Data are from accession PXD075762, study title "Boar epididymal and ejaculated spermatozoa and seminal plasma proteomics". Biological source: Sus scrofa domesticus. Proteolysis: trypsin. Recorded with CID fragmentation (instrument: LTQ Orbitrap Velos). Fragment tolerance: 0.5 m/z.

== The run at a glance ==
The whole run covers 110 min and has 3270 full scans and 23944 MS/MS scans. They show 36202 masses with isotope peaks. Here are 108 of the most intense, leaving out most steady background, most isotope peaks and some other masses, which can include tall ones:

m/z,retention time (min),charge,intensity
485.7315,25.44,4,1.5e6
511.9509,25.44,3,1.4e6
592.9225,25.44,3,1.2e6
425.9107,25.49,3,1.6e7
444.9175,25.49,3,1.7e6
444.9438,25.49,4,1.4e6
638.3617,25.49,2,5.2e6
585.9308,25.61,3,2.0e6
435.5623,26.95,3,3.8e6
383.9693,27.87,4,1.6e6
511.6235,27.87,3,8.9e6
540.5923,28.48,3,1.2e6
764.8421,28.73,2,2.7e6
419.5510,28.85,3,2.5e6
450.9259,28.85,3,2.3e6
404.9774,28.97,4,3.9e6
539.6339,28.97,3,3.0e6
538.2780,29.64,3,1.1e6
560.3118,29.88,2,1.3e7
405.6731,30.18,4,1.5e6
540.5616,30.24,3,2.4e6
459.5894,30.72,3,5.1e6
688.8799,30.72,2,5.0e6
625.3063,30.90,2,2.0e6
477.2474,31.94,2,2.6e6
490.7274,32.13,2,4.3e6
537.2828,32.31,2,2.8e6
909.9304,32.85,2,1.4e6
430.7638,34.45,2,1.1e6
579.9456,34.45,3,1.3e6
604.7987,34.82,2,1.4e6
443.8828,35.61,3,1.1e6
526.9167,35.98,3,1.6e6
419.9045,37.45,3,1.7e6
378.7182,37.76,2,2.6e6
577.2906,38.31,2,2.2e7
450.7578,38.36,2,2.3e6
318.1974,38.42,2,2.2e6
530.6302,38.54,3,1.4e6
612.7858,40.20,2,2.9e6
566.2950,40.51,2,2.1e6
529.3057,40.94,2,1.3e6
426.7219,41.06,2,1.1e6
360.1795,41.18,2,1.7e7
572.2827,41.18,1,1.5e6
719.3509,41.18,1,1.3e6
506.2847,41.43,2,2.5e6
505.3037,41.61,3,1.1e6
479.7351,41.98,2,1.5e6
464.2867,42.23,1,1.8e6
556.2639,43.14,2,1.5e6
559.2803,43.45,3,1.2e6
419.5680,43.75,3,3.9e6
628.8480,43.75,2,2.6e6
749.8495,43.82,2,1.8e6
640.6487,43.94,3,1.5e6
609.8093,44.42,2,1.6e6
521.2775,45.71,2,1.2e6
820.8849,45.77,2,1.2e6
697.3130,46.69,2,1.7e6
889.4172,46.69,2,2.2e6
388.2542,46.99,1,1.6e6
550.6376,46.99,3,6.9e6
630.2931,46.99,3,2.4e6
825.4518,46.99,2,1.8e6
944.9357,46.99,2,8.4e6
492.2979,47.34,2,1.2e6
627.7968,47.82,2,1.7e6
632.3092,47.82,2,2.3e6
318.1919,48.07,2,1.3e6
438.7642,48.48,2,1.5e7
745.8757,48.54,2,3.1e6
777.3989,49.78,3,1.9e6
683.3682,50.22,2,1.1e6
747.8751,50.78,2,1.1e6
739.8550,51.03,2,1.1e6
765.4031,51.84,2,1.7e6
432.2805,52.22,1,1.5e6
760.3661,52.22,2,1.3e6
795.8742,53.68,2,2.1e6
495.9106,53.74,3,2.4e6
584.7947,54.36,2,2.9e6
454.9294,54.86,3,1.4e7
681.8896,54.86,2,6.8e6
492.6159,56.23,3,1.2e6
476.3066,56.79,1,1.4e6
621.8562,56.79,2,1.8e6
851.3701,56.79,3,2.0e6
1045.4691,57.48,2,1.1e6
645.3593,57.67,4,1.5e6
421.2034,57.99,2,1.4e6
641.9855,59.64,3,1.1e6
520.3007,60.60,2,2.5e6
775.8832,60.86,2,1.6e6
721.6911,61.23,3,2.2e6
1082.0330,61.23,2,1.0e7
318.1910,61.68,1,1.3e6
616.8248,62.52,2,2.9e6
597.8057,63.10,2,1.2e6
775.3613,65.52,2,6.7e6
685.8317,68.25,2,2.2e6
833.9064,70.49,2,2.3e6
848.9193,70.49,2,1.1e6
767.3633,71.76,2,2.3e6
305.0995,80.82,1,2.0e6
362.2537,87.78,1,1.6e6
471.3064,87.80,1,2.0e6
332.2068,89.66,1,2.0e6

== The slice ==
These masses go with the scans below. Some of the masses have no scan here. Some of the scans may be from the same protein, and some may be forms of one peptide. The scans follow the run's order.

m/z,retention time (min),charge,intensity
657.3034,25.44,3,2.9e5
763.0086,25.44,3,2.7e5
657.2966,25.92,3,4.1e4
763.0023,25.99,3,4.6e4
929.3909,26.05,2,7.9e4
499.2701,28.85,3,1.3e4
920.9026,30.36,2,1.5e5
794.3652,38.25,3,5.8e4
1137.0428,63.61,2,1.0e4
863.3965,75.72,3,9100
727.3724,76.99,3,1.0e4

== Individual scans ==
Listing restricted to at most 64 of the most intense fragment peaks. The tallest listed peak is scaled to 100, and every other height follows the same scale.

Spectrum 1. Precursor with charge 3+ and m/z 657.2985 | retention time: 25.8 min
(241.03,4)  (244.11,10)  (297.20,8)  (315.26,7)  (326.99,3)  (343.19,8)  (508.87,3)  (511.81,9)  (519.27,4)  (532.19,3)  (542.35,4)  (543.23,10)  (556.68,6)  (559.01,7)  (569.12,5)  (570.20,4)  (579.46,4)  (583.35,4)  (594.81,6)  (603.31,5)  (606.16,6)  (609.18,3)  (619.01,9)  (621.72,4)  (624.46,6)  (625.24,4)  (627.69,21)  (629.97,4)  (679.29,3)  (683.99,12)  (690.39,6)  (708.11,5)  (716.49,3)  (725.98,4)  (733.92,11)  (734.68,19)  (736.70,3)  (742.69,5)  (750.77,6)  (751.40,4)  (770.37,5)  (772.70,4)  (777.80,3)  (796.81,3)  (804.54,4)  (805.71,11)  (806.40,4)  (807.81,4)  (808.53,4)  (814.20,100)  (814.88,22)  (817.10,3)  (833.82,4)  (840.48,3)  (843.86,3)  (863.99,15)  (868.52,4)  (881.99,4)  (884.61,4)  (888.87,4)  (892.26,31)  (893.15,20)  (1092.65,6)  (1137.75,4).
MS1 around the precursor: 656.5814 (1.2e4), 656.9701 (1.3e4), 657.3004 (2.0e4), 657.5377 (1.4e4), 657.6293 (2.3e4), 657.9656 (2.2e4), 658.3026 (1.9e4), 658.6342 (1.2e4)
Peaks accounted for:
- y4, 519.27
- y5 +C[Carbamidomethyl], 679.29
- y8^2 +SQQ, 511.81
- y11^2 +TQN[Deamidated], 683.99
- y12^2 +T, 734.68
- y13^2 +C[Carbamidomethyl], 814.20
- y13^3, 543.23
- y14^2 +V, 863.99
- y15^2 +G, 892.26
- b3 +GEG, 244.11
- b4 +V, 343.19
- y13-H2O^2 or y13-NH3^2, 805.71
Ranking:
1. GEGVC[Carbamidomethyl]TTQN[Deamidated]SQQC[Carbamidomethyl]MLKK, 0.60
2. GEGVC[Carbamidomethyl]TTQNSQQ[Deamidated]C[Carbamidomethyl]MLKK, 0.20
3. GEGVC[Carbamidomethyl]TTQ[Deamidated]NSQQC[Carbamidomethyl]MLKK, 0.10
4. GEGVC[Carbamidomethyl]TTQNSQ[Deamidated]QC[Carbamidomethyl]MLKK, 0.10

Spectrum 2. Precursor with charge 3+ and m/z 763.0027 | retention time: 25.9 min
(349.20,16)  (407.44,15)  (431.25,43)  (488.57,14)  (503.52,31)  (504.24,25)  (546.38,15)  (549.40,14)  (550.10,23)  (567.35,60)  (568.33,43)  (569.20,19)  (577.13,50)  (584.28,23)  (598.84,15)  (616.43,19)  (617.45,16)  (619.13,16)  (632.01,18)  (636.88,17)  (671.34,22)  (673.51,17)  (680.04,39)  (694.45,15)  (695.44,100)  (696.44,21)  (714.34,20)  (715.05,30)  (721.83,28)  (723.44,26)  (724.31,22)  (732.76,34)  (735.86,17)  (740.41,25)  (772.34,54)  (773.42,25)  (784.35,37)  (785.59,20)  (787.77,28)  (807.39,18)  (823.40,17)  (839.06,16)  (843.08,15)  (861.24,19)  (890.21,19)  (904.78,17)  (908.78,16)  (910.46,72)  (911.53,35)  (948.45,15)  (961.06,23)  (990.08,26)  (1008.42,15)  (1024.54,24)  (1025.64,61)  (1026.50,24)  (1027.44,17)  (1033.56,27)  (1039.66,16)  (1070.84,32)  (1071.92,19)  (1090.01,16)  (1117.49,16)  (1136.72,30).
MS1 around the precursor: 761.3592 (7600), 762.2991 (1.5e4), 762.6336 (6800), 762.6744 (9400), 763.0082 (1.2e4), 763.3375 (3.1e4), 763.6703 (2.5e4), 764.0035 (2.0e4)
Peaks accounted for:
- y3 +M[Oxidation]LK, 407.44
- y4 +C[Carbamidomethyl], 567.35
- y5 +Q, 695.44
- y6 +Q, 823.40
- y7 +S, 910.46
- y8 +N[Deamidated], 1025.64
- y9^2 +Q, 577.13
- b5, 616.43
- b6 +G, 673.51
- b7 +V, 772.34
- b9 +C[Carbamidomethyl]T, 1033.56
- b11^2 +TQ, 632.01
- b13^2 +N[Deamidated]S, 732.76
- b15^2 +QQ, 861.24
- b18^2 +C[Carbamidomethyl]M[Oxidation]L, 1070.84
- y5+i, 696.44
- b7+i, 773.42
- y7+i, 911.53
- y8+i, 1026.50
Ranking:
1. C[Carbamidomethyl]LRGEGVC[Carbamidomethyl]TTQN[Deamidated]SQQC[Carbamidomethyl]M[Oxidation]LK, 0.85
2. C[Carbamidomethyl]LRGEGVC[Carbamidomethyl]TTQ[Deamidated]NSQQC[Carbamidomethyl]M[Oxidation]LK, 0.10

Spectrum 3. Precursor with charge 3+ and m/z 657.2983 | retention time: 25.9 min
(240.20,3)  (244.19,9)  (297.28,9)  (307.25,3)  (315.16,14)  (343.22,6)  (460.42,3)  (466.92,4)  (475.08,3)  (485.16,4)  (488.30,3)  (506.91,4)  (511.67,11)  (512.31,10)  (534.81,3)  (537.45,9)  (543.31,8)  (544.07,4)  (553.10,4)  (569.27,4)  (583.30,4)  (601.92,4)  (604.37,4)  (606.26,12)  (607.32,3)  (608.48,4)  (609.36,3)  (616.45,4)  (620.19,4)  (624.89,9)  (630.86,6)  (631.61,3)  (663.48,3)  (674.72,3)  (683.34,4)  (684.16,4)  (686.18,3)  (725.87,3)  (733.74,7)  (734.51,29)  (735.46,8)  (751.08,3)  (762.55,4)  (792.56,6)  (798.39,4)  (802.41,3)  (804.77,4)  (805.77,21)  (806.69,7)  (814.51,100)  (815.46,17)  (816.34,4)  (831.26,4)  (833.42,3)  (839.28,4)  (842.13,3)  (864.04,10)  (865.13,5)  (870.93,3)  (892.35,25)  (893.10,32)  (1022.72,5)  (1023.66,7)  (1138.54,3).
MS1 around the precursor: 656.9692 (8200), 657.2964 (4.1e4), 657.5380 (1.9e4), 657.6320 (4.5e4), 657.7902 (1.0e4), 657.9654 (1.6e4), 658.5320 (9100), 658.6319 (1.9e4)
Peaks accounted for:
- y8, 1022.72
- y8^2, 511.67
- y12^2, 734.51
- y13^2 +C[Carbamidomethyl], 814.51
- y13^3, 543.31
- y14^2 +V, 864.04
- y15^2 +G, 892.35
- b3 +GEG, 244.19
- b4 +V, 343.22
- b6 +C[Carbamidomethyl]T, 604.37
- b8 +TQ, 833.42
- y13-H2O^3, 537.45
- a4, 315.16
- y13-H2O^2 or y13-NH3^2, 805.77
Ranking:
1. GEGVC[Carbamidomethyl]TTQN[Deamidated]SQQC[Carbamidomethyl]MLKK, 0.45
2. GEGVC[Carbamidomethyl]TTQNSQ[Deamidated]QC[Carbamidomethyl]MLKK, 0.20
3. GEGVC[Carbamidomethyl]TTQNSQQ[Deamidated]C[Carbamidomethyl]MLKK, 0.20
4. none of these, 0.15

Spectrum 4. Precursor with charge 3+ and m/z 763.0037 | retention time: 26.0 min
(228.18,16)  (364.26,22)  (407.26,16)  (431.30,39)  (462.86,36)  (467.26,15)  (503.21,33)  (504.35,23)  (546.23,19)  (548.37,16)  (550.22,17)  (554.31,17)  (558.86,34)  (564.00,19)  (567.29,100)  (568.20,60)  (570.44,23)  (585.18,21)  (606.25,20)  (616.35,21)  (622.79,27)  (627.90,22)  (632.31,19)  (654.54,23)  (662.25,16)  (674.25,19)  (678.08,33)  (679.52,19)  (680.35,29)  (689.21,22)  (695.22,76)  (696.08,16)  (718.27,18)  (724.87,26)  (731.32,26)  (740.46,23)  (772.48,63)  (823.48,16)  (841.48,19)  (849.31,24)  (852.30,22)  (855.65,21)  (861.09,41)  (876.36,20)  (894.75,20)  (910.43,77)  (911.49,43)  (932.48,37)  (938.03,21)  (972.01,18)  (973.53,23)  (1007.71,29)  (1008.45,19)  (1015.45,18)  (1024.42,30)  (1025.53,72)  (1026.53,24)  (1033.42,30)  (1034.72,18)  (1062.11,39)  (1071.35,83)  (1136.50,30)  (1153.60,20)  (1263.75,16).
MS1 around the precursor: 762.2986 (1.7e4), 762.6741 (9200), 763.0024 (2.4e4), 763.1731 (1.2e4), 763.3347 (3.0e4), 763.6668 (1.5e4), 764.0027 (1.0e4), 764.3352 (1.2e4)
Same precursor as scan 2 and at about the same time. The peaks in common include that scan's b9, b15^2, y3, y4, y5, y6, y7 and y8.
Peaks accounted for:
- y3 +M[Oxidation]LK, 407.26
- y4 +C[Carbamidomethyl], 567.29
- y5 +Q, 695.22
- y6 +Q, 823.48
- y7 +S, 910.43
- y8 +N[Deamidated], 1025.53
- y9 +Q, 1153.60
- y10^2 +T, 627.90
- y11^2 +T, 678.08
- y17^2, 1007.71
- b5, 616.35
- b7 +GV, 772.48
- b8 +C[Carbamidomethyl], 932.48
- b9 +T, 1033.42
- b12^2 +TQN[Deamidated], 689.21
- b15^2 +SQQ, 861.09
- b18^2 +C[Carbamidomethyl]M[Oxidation]L, 1071.35
- y4-NH3, 550.22
- y8-NH3, 1008.45
- b9-H2O, 1015.45
- b10-H2O^2, 558.86
- b11-H2O^2, 622.79
- b12-H2O^2, 680.35
- b18-H2O^2, 1062.11
- y5+i, 696.08
- y7+i, 911.49
- y8+i, 1026.53
Ranking:
1. C[Carbamidomethyl]LRGEGVC[Carbamidomethyl]TTQN[Deamidated]SQQC[Carbamidomethyl]M[Oxidation]LK, 0.75
2. C[Carbamidomethyl]LRGEGVC[Carbamidomethyl]TTQ[Deamidated]NSQQC[Carbamidomethyl]M[Oxidation]LK, 0.20

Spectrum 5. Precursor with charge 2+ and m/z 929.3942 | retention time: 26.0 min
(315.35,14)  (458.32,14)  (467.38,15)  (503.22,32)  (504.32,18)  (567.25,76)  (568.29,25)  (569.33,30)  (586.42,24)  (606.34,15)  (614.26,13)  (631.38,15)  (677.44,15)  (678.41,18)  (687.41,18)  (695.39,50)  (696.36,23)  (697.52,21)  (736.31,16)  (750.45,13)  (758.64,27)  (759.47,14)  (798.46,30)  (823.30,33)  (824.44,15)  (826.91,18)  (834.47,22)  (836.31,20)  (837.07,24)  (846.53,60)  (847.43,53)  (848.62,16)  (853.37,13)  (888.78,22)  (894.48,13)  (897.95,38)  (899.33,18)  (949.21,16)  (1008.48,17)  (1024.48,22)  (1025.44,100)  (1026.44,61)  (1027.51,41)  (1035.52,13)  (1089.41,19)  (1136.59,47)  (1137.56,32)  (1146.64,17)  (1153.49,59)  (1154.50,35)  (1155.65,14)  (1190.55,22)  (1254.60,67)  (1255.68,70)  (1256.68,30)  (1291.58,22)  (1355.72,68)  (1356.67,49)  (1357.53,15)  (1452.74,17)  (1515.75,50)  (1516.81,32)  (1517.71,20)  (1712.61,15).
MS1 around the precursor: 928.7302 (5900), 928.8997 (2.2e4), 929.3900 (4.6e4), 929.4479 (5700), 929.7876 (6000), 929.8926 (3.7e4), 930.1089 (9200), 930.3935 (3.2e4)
Against scan 2, the neutral mass is about 429.21 Da lighter. Recurring here: scan 2's y4, y5, y6 and y8.
Peaks accounted for:
- y4, 567.25
- y5 +Q, 695.39
- y6 +Q, 823.30
- y8 +N[Deamidated]S, 1025.44
- y9 +Q, 1153.49
- y10 +T, 1254.60
- y11 +T, 1355.72
- y12 +C[Carbamidomethyl], 1515.75
- y12^2, 758.64
- y14^2 +GV, 836.31
- b5, 503.22
- b10, 1035.52
- b12 +QQ, 1291.58
- y8-NH3, 1008.48
- b7-H2O, 687.41
- y5-H2O or a7, 677.44
- y11^2 or y5-NH3, 678.41
- y4+i, 568.29
- y5+i, 696.36
- y6+i, 824.44
- y8+i, 1026.44
- y9+i, 1154.50
- y11+i, 1356.67
- y12+i, 1516.81
Ranking:
1. GEGVC[Carbamidomethyl]TTQN[Deamidated]SQQC[Carbamidomethyl]M[Oxidation]LK, 0.55
2. GEGVC[Carbamidomethyl]TTQ[Deamidated]NSQQC[Carbamidomethyl]M[Oxidation]LK, 0.25
3. GEGVC[Carbamidomethyl]TTQNSQ[Deamidated]QC[Carbamidomethyl]M[Oxidation]LK, 0.15

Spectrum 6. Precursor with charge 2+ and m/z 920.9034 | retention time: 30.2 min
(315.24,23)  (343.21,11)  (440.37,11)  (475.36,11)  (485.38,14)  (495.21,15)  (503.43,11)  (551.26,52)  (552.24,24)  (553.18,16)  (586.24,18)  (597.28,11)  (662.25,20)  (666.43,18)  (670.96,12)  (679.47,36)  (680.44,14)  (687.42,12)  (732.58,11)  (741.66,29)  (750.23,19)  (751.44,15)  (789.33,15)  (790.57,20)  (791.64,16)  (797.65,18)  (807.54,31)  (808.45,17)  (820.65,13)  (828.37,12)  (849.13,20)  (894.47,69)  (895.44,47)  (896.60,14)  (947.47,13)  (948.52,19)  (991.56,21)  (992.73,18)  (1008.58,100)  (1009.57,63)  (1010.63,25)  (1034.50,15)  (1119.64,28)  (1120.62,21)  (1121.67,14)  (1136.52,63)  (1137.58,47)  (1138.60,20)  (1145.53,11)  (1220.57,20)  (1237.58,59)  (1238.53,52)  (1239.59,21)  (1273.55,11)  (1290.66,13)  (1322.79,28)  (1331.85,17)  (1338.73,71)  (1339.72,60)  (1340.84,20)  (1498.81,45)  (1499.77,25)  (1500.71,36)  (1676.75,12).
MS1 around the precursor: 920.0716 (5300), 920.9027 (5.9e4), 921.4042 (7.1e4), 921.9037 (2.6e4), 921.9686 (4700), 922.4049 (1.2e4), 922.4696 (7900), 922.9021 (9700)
Peaks accounted for:
- y4, 551.26
- y5 +Q, 679.47
- y6 +Q, 807.54
- y7 +S, 894.47
- y8 +N, 1008.58
- y9 +Q, 1136.52
- y10 +T, 1237.58
- y11 +T, 1338.73
- y12 +C[Carbamidomethyl], 1498.81
- y12^2, 750.23
- b4, 343.21
- b5 +C[Carbamidomethyl], 503.43
- b9, 947.47
- b10 +S, 1034.50
- b12 +QQ, 1290.66
- y8-NH3, 991.56
- y9-NH3, 1119.64
- y10-NH3, 1220.57
- b5-H2O, 485.38
- b6-H2O, 586.24
- b7-H2O, 687.42
- b11-NH3, 1145.53
- b12-NH3, 1273.55
- b15-H2O, 1676.75
- a4, 315.24
- a5, 475.36
- y13-H2O^2 or y6-NH3, 790.57
- y4+i, 552.24
- y5+i, 680.44
- y6+i, 808.45
- y7+i, 895.44
- y8+i, 1009.57
- y9-NH3+i, 1120.62
- y9+i, 1137.58
- y10+i, 1238.53
- y11+i, 1339.72
- y12+i, 1499.77
Ranking:
1. GEGVC[Carbamidomethyl]TTQNSQQC[Carbamidomethyl]MLK, 0.99

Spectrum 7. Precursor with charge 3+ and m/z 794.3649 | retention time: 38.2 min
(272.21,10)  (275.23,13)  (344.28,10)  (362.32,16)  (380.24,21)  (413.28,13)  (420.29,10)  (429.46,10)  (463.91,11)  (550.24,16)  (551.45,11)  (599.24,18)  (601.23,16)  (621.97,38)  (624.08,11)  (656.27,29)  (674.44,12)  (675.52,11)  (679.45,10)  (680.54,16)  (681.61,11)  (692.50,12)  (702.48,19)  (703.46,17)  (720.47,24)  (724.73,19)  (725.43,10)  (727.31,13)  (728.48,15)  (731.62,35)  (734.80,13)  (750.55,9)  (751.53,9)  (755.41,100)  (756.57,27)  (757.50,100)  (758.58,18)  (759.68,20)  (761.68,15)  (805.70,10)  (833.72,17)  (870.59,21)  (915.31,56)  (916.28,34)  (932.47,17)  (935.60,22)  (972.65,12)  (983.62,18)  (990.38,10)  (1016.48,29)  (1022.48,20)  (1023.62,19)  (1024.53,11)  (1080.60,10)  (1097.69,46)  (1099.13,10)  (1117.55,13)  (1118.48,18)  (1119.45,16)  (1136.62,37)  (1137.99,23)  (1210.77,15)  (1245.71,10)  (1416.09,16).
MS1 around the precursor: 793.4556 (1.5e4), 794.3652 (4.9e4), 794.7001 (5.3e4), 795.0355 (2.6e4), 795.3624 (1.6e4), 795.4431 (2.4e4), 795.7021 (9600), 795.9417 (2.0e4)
Peaks accounted for:
- y2 +KK, 275.23
- y5 +C[Carbamidomethyl]ML, 679.45
- y7 +QQ, 935.60
- y8 +S, 1022.48
- y9 +N, 1136.62
- b3 +C[Pyro-carbamidomethyl]LR, 413.28
- b5 +GE, 599.24
- b6 +G, 656.27
- b7 +V, 755.41
- b8 +C[Carbamidomethyl], 915.31
- b9 +T, 1016.48
- b10 +T, 1117.55
- b12^2 +QN, 680.54
- b10-H2O^2, 550.24
- b19^2 or y9-H2O, 1118.48
- b7+i, 756.57
- b8+i, 916.28
Ranking:
1. C[Pyro-carbamidomethyl]LRGEGVC[Carbamidomethyl]TTQNSQQC[Carbamidomethyl]MLKK, 0.65
2. none of these, 0.35

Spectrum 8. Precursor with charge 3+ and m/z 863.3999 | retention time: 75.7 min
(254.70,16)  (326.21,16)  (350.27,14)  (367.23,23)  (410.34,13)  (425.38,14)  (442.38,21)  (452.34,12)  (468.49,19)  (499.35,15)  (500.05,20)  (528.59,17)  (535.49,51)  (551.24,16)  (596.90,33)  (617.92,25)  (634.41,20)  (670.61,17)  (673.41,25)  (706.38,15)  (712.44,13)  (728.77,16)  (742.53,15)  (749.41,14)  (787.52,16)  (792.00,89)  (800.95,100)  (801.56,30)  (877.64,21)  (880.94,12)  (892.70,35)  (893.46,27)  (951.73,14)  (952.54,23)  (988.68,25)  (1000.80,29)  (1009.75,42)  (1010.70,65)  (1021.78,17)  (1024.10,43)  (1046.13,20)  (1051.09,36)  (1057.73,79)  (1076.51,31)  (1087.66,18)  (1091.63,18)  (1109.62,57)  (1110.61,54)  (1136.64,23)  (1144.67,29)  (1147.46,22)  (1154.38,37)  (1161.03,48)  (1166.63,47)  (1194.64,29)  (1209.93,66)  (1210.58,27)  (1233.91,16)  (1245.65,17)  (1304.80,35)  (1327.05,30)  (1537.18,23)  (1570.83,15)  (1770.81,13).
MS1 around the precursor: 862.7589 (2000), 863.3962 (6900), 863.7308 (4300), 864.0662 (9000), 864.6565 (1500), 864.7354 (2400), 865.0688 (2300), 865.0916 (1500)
Peaks accounted for: no ion series assigned
Ranking: unknown

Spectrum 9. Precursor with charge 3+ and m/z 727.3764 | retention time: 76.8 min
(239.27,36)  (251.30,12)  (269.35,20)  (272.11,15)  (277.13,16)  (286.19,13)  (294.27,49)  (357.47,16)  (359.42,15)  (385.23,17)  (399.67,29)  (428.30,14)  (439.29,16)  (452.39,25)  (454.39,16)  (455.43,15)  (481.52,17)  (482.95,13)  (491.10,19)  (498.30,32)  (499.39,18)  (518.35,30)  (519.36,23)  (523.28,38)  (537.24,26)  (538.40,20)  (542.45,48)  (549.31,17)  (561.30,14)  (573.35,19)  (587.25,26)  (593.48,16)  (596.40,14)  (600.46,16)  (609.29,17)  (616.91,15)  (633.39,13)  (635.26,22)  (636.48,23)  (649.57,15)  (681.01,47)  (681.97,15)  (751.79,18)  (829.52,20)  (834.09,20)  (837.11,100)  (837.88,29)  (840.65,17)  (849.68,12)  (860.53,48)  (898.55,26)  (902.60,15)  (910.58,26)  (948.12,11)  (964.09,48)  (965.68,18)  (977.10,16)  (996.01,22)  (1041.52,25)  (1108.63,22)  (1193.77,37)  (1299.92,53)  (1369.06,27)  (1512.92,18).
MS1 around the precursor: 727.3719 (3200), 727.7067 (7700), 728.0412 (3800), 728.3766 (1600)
Peaks accounted for:
- y8^2, 498.30
- y9 +I, 1108.63
- y14^2, 840.65
- y16^2 +LC[Carbamidomethyl], 977.10
- y17^2 +Q, 1041.52
- b7, 829.52
- b10^2 +NEI, 593.48
- y13^3 or b9^2, 537.24
Ranking:
1. VQLC[Carbamidomethyl]ATRNEISELKESFR, 0.60
2. none of these, 0.40

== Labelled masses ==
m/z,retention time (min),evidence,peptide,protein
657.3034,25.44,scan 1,GEGVC[Carbamidomethyl]TTQN[Deamidated]SQQC[Carbamidomethyl]MLKK (site uncertain),ACRV1
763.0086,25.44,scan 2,C[Carbamidomethyl]LRGEGVC[Carbamidomethyl]TTQN[Deamidated]SQQC[Carbamidomethyl]M[Oxidation]LK (site uncertain),ACRV1
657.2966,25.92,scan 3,GEGVC[Carbamidomethyl]TTQN[Deamidated]SQQC[Carbamidomethyl]MLKK (site uncertain),ACRV1
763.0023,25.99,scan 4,C[Carbamidomethyl]LRGEGVC[Carbamidomethyl]TTQN[Deamidated]SQQC[Carbamidomethyl]M[Oxidation]LK (site uncertain),ACRV1
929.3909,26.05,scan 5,GEGVC[Carbamidomethyl]TTQN[Deamidated]SQQC[Carbamidomethyl]M[Oxidation]LK (site uncertain),ACRV1
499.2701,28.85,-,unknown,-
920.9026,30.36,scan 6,GEGVC[Carbamidomethyl]TTQNSQQC[Carbamidomethyl]MLK,ACRV1
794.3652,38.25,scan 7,C[Pyro-carbamidomethyl]LRGEGVC[Carbamidomethyl]TTQNSQQC[Carbamidomethyl]MLKK (uncertain),"ACRV1, if the peptide is right"
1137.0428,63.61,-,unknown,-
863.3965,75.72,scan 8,unknown,-
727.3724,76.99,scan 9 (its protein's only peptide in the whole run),VQLC[Carbamidomethyl]ATRNEISELKESFR (uncertain),"Coiled-coil domain-containing protein 141 (A0A8D0Z1M2), if the peptide is right (rests on one peptide)"

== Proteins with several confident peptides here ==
- Scans 1, 2, 3, 4, 5 and 6: 3 peptides of Acrosomal vesicle protein 1 (ACRV1, D3K5J6). These scans cover residues 209-228 of its 272 residues. Scan 7 may belong here too.